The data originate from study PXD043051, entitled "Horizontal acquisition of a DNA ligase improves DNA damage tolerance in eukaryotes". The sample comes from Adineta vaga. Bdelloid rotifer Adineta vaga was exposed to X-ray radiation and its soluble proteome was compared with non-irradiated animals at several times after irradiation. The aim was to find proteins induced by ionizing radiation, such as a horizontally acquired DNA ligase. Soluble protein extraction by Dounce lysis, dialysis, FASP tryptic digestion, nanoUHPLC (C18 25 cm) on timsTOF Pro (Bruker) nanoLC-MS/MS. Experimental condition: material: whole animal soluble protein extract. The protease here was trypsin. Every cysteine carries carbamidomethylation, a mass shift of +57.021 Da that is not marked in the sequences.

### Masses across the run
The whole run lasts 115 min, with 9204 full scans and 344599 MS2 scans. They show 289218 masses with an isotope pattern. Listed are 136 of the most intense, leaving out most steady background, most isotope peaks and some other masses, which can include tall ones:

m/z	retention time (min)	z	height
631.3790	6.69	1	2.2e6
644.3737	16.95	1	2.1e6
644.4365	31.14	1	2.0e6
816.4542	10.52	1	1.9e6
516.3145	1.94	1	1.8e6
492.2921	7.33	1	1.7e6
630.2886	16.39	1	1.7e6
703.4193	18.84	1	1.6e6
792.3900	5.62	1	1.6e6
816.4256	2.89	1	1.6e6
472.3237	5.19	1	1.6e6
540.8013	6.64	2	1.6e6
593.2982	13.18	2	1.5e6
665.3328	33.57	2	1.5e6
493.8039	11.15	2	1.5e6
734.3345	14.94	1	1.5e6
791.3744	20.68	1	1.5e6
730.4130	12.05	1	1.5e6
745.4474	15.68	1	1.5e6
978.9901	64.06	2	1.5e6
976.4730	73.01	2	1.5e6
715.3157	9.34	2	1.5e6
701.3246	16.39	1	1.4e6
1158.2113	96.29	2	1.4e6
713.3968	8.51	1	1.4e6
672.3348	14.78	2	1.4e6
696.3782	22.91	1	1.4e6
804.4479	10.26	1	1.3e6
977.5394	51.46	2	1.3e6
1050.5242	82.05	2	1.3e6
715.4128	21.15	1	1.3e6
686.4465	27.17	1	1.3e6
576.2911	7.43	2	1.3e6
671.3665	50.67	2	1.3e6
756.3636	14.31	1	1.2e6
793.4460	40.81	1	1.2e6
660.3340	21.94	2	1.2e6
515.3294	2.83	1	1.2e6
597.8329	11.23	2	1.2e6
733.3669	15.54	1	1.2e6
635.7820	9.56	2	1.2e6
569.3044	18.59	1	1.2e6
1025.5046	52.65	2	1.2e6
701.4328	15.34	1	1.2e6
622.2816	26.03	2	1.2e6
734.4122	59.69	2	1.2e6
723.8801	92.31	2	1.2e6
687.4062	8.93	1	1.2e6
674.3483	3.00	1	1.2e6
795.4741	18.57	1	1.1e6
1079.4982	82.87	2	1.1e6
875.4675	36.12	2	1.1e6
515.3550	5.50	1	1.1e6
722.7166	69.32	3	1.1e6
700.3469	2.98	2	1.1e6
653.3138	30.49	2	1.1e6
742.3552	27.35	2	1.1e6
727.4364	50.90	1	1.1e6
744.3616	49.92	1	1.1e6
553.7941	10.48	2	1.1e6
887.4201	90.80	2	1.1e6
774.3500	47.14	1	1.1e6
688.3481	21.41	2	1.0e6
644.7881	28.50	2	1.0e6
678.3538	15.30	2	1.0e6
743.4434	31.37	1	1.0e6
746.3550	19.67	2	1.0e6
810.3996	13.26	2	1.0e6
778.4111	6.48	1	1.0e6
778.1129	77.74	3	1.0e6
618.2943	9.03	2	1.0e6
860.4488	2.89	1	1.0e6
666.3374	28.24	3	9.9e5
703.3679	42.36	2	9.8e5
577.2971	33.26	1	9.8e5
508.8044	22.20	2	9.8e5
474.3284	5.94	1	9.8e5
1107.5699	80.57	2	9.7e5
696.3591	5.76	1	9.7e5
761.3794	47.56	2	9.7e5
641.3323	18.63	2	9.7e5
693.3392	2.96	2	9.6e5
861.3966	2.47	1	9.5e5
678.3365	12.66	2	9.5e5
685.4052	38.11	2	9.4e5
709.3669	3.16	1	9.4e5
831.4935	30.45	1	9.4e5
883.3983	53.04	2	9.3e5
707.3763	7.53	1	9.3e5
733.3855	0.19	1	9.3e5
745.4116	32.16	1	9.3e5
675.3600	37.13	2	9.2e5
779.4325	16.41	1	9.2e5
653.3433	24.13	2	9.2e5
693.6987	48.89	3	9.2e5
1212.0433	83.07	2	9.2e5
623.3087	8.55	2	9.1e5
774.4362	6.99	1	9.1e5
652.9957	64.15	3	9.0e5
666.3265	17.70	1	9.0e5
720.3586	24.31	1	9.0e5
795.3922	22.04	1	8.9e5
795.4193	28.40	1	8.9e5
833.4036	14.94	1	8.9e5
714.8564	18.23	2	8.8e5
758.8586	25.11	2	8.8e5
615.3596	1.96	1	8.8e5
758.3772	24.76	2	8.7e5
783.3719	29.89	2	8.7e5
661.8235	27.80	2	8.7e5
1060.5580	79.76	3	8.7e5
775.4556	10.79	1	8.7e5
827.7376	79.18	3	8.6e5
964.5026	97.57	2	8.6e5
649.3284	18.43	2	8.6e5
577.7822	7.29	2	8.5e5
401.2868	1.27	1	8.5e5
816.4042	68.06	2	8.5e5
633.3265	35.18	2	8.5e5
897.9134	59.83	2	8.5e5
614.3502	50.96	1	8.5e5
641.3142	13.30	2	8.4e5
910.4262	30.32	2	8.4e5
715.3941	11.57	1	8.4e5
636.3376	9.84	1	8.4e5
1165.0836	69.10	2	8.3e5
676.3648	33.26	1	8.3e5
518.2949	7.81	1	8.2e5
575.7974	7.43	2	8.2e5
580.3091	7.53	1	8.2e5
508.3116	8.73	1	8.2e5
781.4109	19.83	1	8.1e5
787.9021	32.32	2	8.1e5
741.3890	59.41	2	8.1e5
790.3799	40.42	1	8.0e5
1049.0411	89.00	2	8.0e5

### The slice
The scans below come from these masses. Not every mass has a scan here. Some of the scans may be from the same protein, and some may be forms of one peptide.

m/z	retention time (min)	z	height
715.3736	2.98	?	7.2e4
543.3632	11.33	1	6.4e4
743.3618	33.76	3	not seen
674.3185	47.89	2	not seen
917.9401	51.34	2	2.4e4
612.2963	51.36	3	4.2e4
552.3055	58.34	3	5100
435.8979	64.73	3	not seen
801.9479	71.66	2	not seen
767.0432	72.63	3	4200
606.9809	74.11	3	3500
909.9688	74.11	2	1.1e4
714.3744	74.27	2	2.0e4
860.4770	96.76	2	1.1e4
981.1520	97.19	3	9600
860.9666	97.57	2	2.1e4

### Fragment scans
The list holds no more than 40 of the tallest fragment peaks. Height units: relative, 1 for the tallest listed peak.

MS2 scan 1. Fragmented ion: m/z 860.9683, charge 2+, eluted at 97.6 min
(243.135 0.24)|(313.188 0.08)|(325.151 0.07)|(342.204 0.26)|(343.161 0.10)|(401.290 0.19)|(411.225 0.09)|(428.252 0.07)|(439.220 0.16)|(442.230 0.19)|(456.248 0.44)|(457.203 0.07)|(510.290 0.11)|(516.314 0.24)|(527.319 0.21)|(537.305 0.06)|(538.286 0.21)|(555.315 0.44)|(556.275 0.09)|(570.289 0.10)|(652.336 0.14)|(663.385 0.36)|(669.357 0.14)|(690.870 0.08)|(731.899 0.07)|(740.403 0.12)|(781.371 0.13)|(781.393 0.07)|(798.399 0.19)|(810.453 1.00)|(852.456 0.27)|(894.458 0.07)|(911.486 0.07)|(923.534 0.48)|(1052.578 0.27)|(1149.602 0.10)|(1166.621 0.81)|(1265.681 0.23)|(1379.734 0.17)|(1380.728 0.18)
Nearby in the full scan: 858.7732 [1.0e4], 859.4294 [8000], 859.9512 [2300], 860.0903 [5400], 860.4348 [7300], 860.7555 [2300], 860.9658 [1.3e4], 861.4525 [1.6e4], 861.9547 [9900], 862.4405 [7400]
Assignments: {"401.29": "y3 +LIR", "516.31": "y4 +D", "663.39": "y5 +F", "810.45": "y6 +F", "923.53": "y7 +I", "1052.58": "y8 +E", "1166.62": "y9 +N", "1265.68": "y10 +V", "1379.73": "y11 +N", "243.14": "b2 +LQ[+0.9840]", "342.20": "b3 +V", "456.25": "b4 +N", "555.32": "b5 +V", "669.36": "b6 +N", "798.40": "b7 +E", "911.49": "b8 +I", "1149.60": "y9-NH3", "439.22": "b4-NH3", "537.31": "b5-H2O", "538.29": "b5-NH3", "652.34": "b6-NH3", "781.37": "b7-NH3", "894.46": "b8-NH3", "428.25": "a4", "527.32": "a5", "852.46": "parent-NH3(2+)", "313.19": "int VNV", "343.16": "int Q[+0.9840]VN", "442.23": "int Q[+0.9840]VNV", "457.20": "int NVNE", "1380.73": "y11 iso1"}
Proposed peptide: LQ[+0.9840]VNVNEIFFDLIR - 0.98
Protein: small monomeric GTPase (BJG266_LOCUS2022, A0A814DGK7, Adineta steineri)

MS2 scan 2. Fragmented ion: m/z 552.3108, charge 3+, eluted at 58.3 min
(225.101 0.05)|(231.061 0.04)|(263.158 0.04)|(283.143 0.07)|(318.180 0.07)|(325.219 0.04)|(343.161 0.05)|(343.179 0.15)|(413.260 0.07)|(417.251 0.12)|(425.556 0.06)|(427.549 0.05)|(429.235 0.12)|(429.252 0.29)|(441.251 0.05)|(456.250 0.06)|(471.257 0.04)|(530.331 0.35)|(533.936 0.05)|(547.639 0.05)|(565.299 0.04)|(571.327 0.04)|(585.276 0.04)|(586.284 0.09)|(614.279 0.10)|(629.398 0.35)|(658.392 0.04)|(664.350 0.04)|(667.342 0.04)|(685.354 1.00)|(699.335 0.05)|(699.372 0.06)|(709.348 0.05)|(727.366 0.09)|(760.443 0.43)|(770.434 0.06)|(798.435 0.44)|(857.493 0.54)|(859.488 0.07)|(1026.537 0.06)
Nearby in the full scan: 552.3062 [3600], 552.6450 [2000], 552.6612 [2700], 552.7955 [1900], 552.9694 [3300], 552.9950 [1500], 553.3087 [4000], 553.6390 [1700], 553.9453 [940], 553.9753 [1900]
Assignments: {"318.18": "y3 +GNK", "417.25": "y4 +V", "530.33": "y5 +L", "629.40": "y6 +V", "760.44": "y7 +M", "857.49": "y8 +P", "429.25": "y8(2+)", "685.35": "b7", "343.18": "b7(2+)", "798.44": "b8 +I", "1026.54": "b10 +PM", "667.34": "b7-H2O", "343.16": "int DVGA"}
Proposed peptide: VKDVGADIPMVLVGNK - 0.90
Protein: small monomeric GTPase (BJG266_LOCUS2022, A0A814DGK7, Adineta steineri)

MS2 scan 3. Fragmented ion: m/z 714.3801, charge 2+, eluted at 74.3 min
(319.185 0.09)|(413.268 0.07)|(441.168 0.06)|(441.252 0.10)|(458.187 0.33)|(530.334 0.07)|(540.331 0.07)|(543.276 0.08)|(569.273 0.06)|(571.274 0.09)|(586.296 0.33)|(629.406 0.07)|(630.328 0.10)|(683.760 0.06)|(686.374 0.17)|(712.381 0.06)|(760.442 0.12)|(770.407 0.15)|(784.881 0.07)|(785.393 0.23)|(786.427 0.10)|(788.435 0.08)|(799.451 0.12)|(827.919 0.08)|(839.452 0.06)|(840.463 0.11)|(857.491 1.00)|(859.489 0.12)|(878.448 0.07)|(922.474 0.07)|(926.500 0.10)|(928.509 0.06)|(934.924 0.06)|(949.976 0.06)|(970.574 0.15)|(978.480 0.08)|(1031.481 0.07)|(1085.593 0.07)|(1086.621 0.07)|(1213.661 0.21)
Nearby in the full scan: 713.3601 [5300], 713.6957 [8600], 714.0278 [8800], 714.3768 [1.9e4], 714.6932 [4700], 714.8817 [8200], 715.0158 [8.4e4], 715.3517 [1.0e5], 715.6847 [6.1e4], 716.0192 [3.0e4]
Relative to scan 2, the neutral mass is about 227.16 Da lighter. The peaks in common include that scan's y5, y6, y7 and y8. Shifted by that mass: that scan's b7 to 458.19 (b5 here), b8 to 571.27 (b6 here).
Assignments: {"530.33": "y5", "629.41": "y6 +V", "760.44": "y7 +M", "857.49": "y8 +P", "970.57": "y9 +I", "1085.59": "y10 +D", "1213.66": "y12 +GA", "458.19": "b5", "571.27": "b6 +I", "840.46": "y8-NH3", "543.28": "a6", "441.25": "int IPMV"}
Proposed peptide: DVGADIPMVLVGNK - 0.99
Protein: small monomeric GTPase (BJG266_LOCUS2022, A0A814DGK7, Adineta steineri)

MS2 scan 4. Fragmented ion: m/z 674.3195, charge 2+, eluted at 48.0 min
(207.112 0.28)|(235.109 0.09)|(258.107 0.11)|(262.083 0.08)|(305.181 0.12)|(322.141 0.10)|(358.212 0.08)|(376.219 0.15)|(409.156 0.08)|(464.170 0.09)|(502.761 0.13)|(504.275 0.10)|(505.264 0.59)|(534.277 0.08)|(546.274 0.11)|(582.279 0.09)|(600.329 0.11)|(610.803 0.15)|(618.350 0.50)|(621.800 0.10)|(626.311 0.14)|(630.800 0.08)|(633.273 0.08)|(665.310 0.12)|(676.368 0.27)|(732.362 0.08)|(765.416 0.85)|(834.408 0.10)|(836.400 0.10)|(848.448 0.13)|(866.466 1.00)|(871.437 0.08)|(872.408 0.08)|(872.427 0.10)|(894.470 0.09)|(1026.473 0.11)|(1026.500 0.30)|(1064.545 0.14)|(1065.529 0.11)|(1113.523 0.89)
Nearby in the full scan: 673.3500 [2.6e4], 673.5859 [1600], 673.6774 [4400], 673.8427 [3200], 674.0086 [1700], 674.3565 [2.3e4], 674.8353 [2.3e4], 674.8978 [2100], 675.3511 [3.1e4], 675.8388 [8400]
Assignments: {"305.18": "y3 +SAK", "376.22": "y4 +A", "505.26": "y5 +E", "618.35": "y6 +L", "765.42": "y7 +F", "866.47": "y8 +T", "1026.50": "y9 +C", "1113.52": "y10 +S", "630.80": "y11(2+) +F", "235.11": "b2 +SF", "322.14": "b3 +S", "358.21": "y4-H2O", "600.33": "y6-H2O", "848.45": "y8-H2O", "621.80": "y11-H2O(2+)", "207.11": "a2", "665.31": "parent-H2O(2+)", "409.16": "int CTF"}
Proposed peptide: SFSCTFLEASAK - 0.99
Protein: small monomeric GTPase (BJG266_LOCUS2022, A0A814DGK7, Adineta steineri)

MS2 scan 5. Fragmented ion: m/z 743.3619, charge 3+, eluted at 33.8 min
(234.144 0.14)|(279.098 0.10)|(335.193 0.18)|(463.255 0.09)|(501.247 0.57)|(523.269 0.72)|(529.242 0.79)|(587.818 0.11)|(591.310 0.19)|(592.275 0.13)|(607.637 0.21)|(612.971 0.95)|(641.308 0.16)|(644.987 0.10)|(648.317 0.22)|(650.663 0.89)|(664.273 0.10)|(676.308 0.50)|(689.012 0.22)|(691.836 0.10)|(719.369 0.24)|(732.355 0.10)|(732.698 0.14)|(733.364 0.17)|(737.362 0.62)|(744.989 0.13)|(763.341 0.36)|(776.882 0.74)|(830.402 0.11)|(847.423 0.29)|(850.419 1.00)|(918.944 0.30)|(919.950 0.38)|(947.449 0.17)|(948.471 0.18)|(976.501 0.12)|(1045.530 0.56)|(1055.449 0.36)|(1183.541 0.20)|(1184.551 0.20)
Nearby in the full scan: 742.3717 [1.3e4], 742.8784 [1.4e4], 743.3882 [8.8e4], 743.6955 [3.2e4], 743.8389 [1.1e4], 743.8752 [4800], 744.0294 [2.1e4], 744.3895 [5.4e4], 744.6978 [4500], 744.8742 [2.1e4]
Assignments: none
Proposed peptide: unassigned

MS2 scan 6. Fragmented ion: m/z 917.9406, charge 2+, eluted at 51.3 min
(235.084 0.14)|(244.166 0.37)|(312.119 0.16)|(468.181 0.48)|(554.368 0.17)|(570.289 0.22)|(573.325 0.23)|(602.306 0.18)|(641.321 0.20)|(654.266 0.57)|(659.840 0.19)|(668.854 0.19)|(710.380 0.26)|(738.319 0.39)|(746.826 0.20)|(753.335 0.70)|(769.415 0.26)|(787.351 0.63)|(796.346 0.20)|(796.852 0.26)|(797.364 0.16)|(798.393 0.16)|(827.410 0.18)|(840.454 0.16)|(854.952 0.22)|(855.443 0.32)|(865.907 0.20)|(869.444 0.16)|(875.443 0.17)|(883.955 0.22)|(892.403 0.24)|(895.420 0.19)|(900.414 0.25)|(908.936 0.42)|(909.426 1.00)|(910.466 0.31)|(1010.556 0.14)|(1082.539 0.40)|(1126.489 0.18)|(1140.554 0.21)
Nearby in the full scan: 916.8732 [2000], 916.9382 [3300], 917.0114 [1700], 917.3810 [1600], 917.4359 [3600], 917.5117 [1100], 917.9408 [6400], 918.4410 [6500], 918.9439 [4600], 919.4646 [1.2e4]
Assignments: {"244.17": "y2 +PK", "573.33": "y5 +ETV", "710.38": "y6 +H", "1082.54": "y8 +WW", "468.18": "b4", "654.27": "b5 +W", "753.34": "b6 +V", "746.83": "b11(2+)", "796.35": "b12(2+) +V", "235.08": "b2-NH3", "738.32": "b11-NH3(2+)", "787.35": "b12-H2O(2+)", "908.94": "parent-H2O(2+)", "909.43": "parent-NH3(2+)", "796.85": "b12(2+) iso1"}
Proposed peptide: NHTDWVWWHETVPK - 0.75; else something else - 0.25

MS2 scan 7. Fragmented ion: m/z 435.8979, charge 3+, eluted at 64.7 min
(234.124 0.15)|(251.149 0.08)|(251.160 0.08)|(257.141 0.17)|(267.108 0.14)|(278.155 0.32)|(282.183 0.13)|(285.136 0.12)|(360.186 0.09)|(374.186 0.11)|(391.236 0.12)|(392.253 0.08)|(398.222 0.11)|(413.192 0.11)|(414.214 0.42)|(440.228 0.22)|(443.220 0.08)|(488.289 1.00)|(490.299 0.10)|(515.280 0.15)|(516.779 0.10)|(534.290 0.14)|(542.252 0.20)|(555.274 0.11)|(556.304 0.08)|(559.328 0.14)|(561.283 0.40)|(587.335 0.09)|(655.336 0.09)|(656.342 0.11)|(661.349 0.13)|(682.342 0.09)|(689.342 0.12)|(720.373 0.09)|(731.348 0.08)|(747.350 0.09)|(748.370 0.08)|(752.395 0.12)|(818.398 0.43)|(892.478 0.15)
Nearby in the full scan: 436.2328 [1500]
Assignments: {"278.16": "y2 +MK", "391.24": "y3 +L", "488.29": "y4 +P", "559.33": "y5 +A", "892.48": "y7 +FW", "515.28": "y8(2+) +H", "414.21": "b3 +YIH", "561.28": "b4 +F", "374.19": "b5(2+) +W", "818.40": "b6 +A", "251.15": "int IH", "257.14": "int HF-CO", "282.18": "int APL", "285.14": "int HF", "398.22": "int IHF", "542.25": "int HFWA"}
Proposed peptide: YIHFWAPLMK - 0.99
Protein: Mitochondrial pyruvate carrier (XAT740_LOCUS36153, A0A815NGQ9, Adineta ricciae)

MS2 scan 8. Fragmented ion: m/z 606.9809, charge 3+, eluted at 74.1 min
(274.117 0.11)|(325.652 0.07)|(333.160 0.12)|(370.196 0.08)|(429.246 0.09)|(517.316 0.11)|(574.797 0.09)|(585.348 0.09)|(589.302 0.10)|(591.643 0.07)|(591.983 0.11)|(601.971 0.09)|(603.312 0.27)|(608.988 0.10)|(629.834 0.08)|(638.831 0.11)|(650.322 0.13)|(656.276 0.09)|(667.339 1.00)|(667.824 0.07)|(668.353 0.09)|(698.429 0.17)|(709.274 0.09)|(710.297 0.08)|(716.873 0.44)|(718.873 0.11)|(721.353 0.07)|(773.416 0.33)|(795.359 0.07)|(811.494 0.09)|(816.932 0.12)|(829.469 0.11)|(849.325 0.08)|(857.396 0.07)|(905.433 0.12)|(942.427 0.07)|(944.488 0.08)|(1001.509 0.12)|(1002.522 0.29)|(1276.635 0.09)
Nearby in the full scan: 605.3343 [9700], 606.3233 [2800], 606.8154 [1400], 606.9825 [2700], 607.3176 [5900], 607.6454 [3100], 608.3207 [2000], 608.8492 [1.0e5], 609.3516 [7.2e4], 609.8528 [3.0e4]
Assignments: {"429.25": "y4", "585.35": "y5 +R", "698.43": "y6 +L", "829.47": "y7 +M", "944.49": "y8 +D", "1001.51": "y9 +G", "574.80": "y10(2+) +F", "603.31": "y11(2+) +G", "1276.64": "y12 +A", "638.83": "y12(2+)", "667.34": "y13(2+) +G", "716.87": "y14(2+) +V", "773.42": "y15(2+) +L", "816.93": "y16(2+) +S", "274.12": "b2 +WS", "629.83": "y12-H2O(2+)"}
Proposed peptide: WSLVGAGFGDMLRPANK - 0.99
Protein: Mitochondrial pyruvate carrier (XAT740_LOCUS36153, A0A815NGQ9, Adineta ricciae)

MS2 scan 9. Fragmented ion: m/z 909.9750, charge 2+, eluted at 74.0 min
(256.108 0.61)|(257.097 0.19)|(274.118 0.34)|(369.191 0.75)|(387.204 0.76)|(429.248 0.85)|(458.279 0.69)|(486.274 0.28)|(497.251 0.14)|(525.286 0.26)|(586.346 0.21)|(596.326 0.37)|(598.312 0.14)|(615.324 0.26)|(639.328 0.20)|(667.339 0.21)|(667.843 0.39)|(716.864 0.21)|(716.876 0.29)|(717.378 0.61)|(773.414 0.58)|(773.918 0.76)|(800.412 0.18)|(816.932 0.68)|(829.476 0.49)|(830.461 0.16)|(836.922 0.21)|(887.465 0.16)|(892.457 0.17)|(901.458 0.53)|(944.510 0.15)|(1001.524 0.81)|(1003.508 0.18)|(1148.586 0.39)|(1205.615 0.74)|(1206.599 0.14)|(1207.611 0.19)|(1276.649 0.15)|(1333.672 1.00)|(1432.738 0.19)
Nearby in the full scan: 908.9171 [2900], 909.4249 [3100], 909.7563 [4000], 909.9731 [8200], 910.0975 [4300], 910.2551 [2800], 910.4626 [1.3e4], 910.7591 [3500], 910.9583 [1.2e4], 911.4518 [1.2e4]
Same neutral mass as scan 8, at another charge and at about the same time. The peaks in common include scan 8's y7, y8, y9, y12, y13(2+), y14(2+), y15(2+) and y16(2+).
Assignments: {"429.25": "y4", "829.48": "y7 +MLR", "944.51": "y8 +D", "1001.52": "y9 +G", "1148.59": "y10 +F", "1205.62": "y11 +G", "1276.65": "y12 +A", "1333.67": "y13 +G", "667.34": "y13(2+)", "1432.74": "y14 +V", "716.88": "y14(2+)", "773.41": "y15(2+) +L", "816.93": "y16(2+) +S", "274.12": "b2 +WS", "387.20": "b3 +L", "486.27": "b4 +V", "836.92": "b16(2+)", "256.11": "b2-H2O", "369.19": "b3-H2O", "525.29": "b5-H2O", "596.33": "b6-H2O", "800.41": "b8-H2O", "458.28": "a4", "901.46": "parent-NH3(2+)", "773.92": "y15(2+) iso1"}
Proposed peptide: WSLVGAGFGDMLRPANK - 0.99
Protein: Mitochondrial pyruvate carrier (XAT740_LOCUS36153, A0A815NGQ9, Adineta ricciae)

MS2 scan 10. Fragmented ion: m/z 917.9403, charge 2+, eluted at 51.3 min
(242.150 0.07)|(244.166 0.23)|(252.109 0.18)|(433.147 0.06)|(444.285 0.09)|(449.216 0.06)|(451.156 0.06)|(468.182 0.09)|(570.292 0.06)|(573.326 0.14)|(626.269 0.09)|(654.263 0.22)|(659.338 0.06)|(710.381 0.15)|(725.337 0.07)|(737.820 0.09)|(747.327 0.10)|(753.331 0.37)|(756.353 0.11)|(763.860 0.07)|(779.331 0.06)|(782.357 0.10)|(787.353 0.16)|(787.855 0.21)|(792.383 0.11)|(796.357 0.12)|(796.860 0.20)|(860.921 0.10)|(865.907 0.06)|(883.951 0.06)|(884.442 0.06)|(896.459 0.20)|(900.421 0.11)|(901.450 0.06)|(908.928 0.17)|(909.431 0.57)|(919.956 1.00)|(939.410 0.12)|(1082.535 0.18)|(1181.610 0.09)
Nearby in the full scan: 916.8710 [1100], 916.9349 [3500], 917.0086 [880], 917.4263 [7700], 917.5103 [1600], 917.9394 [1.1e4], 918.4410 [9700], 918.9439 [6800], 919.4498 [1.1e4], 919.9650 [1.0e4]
Assignments: {"244.17": "y2 +PK", "444.29": "y4 +TV", "573.33": "y5 +E", "710.38": "y6 +H", "896.46": "y7 +W", "1082.54": "y8 +W", "1181.61": "y9 +V", "792.38": "y12(2+) +TDW", "860.92": "y13(2+) +H", "252.11": "b2 +NH", "468.18": "b4 +TD", "654.26": "b5 +W", "753.33": "b6 +V", "939.41": "b7 +W", "796.36": "b12(2+)", "451.16": "b4-NH3", "737.82": "b11-H2O(2+)", "787.35": "b12-H2O(2+)", "787.86": "b12-NH3(2+)", "626.27": "a5", "725.34": "a6", "908.93": "parent-H2O(2+)", "909.43": "parent-NH3(2+)", "796.86": "b12(2+) iso1"}
Proposed peptide: NHTDWVWWHETVPK - 0.75; else something else - 0.25

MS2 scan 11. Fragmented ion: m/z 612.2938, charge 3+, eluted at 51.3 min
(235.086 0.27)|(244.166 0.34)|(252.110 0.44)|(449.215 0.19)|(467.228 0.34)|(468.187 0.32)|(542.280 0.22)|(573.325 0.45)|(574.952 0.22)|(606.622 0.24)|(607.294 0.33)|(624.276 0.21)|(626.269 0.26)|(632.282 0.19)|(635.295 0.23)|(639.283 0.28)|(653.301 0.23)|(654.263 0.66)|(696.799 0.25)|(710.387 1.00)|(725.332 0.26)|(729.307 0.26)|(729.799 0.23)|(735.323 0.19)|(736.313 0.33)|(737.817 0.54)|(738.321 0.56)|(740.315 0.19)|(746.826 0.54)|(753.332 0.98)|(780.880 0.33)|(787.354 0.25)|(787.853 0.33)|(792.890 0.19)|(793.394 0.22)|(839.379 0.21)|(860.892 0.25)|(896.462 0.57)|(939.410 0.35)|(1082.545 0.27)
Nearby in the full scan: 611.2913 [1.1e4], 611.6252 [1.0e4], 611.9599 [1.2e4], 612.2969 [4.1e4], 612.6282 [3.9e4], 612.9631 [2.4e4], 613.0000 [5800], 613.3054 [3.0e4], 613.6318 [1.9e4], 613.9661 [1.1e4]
Assignments: {"244.17": "y2 +PK", "573.33": "y5 +ETV", "710.39": "y6 +H", "896.46": "y7 +W", "1082.55": "y8 +W", "252.11": "b2 +NH", "468.19": "b4 +TD", "654.26": "b5 +W", "753.33": "b6 +V", "939.41": "b7 +W", "746.83": "b11(2+)", "235.09": "b2-NH3", "735.32": "b6-H2O", "736.31": "b6-NH3", "737.82": "b11-H2O(2+)", "738.32": "b11-NH3(2+)", "787.35": "b12-H2O(2+)", "787.85": "b12-NH3(2+)", "626.27": "a5", "606.62": "parent-NH3(3+)", "467.23": "int HETV"}
Proposed peptide: NHTDWVWWHETVPK - 0.75; else something else - 0.25

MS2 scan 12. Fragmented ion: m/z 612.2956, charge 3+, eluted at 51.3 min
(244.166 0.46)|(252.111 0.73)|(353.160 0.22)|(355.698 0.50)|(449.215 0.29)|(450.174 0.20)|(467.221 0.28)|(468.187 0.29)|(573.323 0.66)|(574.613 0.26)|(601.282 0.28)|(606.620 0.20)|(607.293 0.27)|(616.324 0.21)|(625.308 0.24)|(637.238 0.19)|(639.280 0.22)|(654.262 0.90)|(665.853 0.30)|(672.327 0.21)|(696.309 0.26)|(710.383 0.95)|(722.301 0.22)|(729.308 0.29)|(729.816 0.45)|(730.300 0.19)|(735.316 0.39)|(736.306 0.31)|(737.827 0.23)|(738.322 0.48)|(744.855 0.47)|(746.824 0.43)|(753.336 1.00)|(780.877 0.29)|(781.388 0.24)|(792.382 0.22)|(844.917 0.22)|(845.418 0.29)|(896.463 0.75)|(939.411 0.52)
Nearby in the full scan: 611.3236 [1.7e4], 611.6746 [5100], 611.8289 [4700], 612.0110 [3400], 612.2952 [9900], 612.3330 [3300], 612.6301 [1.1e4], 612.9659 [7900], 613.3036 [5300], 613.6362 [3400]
Assignments: {"244.17": "y2 +PK", "573.32": "y5 +ETV", "710.38": "y6 +H", "355.70": "y6(2+)", "896.46": "y7 +W", "792.38": "y12(2+)", "252.11": "b2 +NH", "353.16": "b3 +T", "468.19": "b4 +D", "654.26": "b5 +W", "753.34": "b6 +V", "939.41": "b7 +W", "696.31": "b10(2+) +WHE", "746.82": "b11(2+) +T", "450.17": "b4-H2O", "637.24": "b5-NH3", "735.32": "b6-H2O", "736.31": "b6-NH3", "737.83": "b11-H2O(2+)", "738.32": "b11-NH3(2+)", "606.62": "parent-NH3(3+)"}
Proposed peptide: NHTDWVWWHETVPK - 0.75; else something else - 0.25

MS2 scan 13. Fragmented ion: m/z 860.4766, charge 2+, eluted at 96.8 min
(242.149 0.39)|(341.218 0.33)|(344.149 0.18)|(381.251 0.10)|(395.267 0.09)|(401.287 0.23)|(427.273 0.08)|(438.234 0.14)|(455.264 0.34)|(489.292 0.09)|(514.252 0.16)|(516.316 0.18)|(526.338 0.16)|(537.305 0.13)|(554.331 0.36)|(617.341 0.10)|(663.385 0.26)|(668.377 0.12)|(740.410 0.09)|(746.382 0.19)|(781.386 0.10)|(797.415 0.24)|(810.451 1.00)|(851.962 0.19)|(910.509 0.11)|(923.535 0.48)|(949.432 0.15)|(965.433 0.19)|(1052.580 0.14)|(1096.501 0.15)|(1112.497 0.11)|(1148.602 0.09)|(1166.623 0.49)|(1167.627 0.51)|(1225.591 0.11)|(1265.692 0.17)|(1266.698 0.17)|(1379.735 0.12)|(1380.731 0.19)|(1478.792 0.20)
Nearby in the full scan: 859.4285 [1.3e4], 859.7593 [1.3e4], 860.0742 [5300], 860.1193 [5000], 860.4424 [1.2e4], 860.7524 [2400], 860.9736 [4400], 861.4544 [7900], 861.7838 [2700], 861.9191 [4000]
Against scan 1, the neutral mass is about 0.98 Da lighter. Recurring here: scan 1's y4, y5, y6, y7, y8, y9, y10 and y11. Moved by the same mass: scan 1's b2 to 242.15, b3 to 341.22, b4 to 455.26, b5 to 554.33, b6 to 668.38.
Assignments: {"401.29": "y3 +LIR", "516.32": "y4 +D", "663.39": "y5 +F", "810.45": "y6 +F", "923.54": "y7 +I", "1052.58": "y8 +E", "1166.62": "y9 +N", "1265.69": "y10 +V", "1379.74": "y11 +N", "1478.79": "y12 +V", "242.15": "b2 +LQ", "341.22": "b3 +V", "455.26": "b4 +N", "554.33": "b5 +V", "668.38": "b6 +N", "797.42": "b7 +E", "910.51": "b8 +I", "1148.60": "y9-H2O", "438.23": "b4-NH3", "537.31": "b5-NH3", "526.34": "a5", "851.96": "parent-NH3(2+)", "1167.63": "y9 iso1", "1266.70": "y10 iso1", "1380.73": "y11 iso1"}
Proposed peptide: LQVNVNEIFFDLIR - 0.99
Protein: small monomeric GTPase (BJG266_LOCUS2022, A0A814DGK7, Adineta steineri)

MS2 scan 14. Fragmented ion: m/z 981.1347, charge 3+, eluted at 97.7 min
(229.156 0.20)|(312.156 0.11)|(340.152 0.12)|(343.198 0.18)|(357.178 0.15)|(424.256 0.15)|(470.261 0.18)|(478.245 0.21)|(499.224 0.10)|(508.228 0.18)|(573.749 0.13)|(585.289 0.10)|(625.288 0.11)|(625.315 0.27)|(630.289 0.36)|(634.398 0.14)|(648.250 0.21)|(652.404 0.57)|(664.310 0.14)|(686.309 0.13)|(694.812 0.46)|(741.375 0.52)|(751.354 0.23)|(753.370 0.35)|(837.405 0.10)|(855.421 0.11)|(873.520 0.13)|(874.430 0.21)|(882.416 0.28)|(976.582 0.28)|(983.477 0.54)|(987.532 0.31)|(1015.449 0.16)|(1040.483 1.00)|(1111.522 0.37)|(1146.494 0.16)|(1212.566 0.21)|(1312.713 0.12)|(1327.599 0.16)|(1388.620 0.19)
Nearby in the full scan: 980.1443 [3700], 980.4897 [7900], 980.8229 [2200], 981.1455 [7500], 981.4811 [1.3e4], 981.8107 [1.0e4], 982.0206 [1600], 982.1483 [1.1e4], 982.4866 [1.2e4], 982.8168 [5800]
Assignments: {"478.25": "y4", "625.32": "y5 +F", "753.37": "y6 +Q", "882.42": "y7 +E", "1040.48": "y9 +GT", "1111.52": "y10 +A", "1212.57": "y11 +T", "1327.60": "y12 +D", "357.18": "b3 +QVE", "470.26": "b4 +I", "585.29": "b5 +D", "741.38": "b7 +GV", "855.42": "b8 +N", "1015.45": "b9 +C", "1146.49": "b10 +M", "1388.62": "b12 +LE", "340.15": "b3-NH3", "625.29": "b6-NH3", "837.41": "b8-H2O"}
Proposed peptide: QVEIDGVNCMLEILDTAGTEQFTAMR - 0.99
Protein: small monomeric GTPase (BJG266_LOCUS2022, A0A814DGK7, Adineta steineri)

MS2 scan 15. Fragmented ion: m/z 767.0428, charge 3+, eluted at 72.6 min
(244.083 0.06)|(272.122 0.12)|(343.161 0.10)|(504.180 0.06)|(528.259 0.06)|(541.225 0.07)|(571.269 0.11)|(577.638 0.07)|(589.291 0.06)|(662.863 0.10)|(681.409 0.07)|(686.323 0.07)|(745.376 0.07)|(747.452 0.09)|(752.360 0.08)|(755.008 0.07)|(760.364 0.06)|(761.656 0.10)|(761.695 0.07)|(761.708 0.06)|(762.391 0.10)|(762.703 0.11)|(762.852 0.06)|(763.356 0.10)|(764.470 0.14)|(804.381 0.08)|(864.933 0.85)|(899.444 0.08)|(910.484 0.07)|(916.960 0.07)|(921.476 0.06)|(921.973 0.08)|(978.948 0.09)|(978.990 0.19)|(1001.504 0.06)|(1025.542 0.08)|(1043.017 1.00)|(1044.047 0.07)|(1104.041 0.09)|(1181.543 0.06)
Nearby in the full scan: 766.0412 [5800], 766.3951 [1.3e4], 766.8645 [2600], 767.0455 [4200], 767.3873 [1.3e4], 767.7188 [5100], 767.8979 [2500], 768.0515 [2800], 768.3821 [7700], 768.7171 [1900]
Assignments: {"864.93": "y15(2+)", "921.48": "y16(2+) +I", "978.99": "y17(2+) +D", "1043.02": "y19(2+) +GA", "272.12": "b3 +DVG", "343.16": "b4 +A", "571.27": "b6 +DI", "762.39": "b15(2+)", "921.97": "y16(2+) iso1"}
Proposed peptide: DVGADIPMVLVGNKNDLEDER - 0.90
Protein: small monomeric GTPase (BJG266_LOCUS2022, A0A814DGK7, Adineta steineri)

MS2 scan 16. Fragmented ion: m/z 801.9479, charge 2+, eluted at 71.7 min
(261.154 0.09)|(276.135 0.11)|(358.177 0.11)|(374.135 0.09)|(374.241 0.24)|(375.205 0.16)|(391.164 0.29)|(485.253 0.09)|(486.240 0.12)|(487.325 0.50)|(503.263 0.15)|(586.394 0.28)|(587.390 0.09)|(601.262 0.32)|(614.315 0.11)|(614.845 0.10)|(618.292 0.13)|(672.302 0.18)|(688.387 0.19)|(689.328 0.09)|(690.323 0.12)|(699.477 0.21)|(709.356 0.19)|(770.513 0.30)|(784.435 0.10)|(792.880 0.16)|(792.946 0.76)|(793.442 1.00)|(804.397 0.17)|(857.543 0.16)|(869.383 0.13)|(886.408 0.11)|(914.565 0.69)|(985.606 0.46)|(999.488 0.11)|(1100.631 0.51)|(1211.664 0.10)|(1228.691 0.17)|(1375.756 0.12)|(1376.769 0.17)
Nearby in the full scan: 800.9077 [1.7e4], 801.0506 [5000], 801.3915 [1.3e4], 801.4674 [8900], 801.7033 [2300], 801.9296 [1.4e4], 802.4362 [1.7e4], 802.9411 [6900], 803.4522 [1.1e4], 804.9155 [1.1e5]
Assignments: none
Proposed peptide: none found

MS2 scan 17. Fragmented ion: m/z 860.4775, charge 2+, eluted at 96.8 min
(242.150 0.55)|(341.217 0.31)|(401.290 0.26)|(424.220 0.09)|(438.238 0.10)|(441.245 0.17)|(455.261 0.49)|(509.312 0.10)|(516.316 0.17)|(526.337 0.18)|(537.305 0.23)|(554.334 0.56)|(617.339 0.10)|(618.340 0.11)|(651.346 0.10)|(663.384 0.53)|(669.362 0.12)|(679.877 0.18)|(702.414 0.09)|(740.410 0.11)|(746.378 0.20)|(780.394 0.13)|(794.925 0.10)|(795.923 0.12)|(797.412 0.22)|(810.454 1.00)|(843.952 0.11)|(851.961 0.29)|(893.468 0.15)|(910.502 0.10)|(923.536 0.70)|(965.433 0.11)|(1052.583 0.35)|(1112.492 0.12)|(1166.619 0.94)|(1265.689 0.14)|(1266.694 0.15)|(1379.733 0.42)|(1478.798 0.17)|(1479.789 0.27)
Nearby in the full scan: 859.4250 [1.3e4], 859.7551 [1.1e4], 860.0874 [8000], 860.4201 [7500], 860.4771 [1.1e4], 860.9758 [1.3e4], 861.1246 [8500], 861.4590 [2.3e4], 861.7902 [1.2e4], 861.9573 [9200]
Same precursor as scan 13 and at about the same time. Shared peaks include that scan's y5, y6, y7, y8, y9, y10, y11 and y12.
Assignments: {"401.29": "y3 +LIR", "516.32": "y4 +D", "663.38": "y5 +F", "810.45": "y6 +F", "923.54": "y7 +I", "1052.58": "y8 +E", "1166.62": "y9 +N", "1265.69": "y10 +V", "1379.73": "y11 +N", "1478.80": "y12 +V", "242.15": "b2 +LQ", "341.22": "b3 +V", "455.26": "b4 +N", "554.33": "b5 +V", "797.41": "b7 +NE", "910.50": "b8 +I", "794.93": "y13-H2O(2+)", "438.24": "b4-NH3", "537.31": "b5-NH3", "651.35": "b6-NH3", "780.39": "b7-NH3", "893.47": "b8-NH3", "526.34": "a5", "851.96": "parent-NH3(2+)", "441.25": "int QVNV", "1266.69": "y10 iso1", "1479.79": "y12 iso1"}
Proposed peptide: LQVNVNEIFFDLIR - 0.99
Protein: small monomeric GTPase (BJG266_LOCUS2022, A0A814DGK7, Adineta steineri)

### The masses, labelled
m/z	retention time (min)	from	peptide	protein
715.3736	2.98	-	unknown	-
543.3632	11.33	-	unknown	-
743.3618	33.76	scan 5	unknown	-
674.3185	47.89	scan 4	SFSCTFLEASAK	small monomeric GTPase (A0A814DGK7)
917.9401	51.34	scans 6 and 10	NHTDWVWWHETVPK (uncertain)	-
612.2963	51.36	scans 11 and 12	NHTDWVWWHETVPK (uncertain)	-
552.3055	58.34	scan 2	VKDVGADIPMVLVGNK	small monomeric GTPase (A0A814DGK7)
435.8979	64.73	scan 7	YIHFWAPLMK	Mitochondrial pyruvate carrier (A0A815NGQ9)
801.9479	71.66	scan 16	unknown	-
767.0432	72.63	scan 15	DVGADIPMVLVGNKNDLEDER	small monomeric GTPase (A0A814DGK7)
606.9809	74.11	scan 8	WSLVGAGFGDMLRPANK	Mitochondrial pyruvate carrier (A0A815NGQ9)
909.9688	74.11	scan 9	WSLVGAGFGDMLRPANK	Mitochondrial pyruvate carrier (A0A815NGQ9)
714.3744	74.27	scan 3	DVGADIPMVLVGNK	small monomeric GTPase (A0A814DGK7)
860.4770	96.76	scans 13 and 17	LQVNVNEIFFDLIR	small monomeric GTPase (A0A814DGK7)
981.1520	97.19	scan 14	QVEIDGVNCMLEILDTAGTEQFTAMR	small monomeric GTPase (A0A814DGK7)
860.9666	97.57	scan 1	LQ[+0.9840]VNVNEIFFDLIR	small monomeric GTPase (A0A814DGK7)

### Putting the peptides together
- Scans 1, 2, 3, 4, 13, 14, 15 and 17: 6 peptides of small monomeric GTPase (BJG266_LOCUS2022, A0A814DGK7, Adineta steineri). These scans cover residues 43-68, 103-125 and 138-163 of its 216 residues.
- Scans 7, 8 and 9: 2 peptides of Mitochondrial pyruvate carrier (XAT740_LOCUS36153, A0A815NGQ9, Adineta ricciae). These scans cover residues 37-63 of its 125 residues.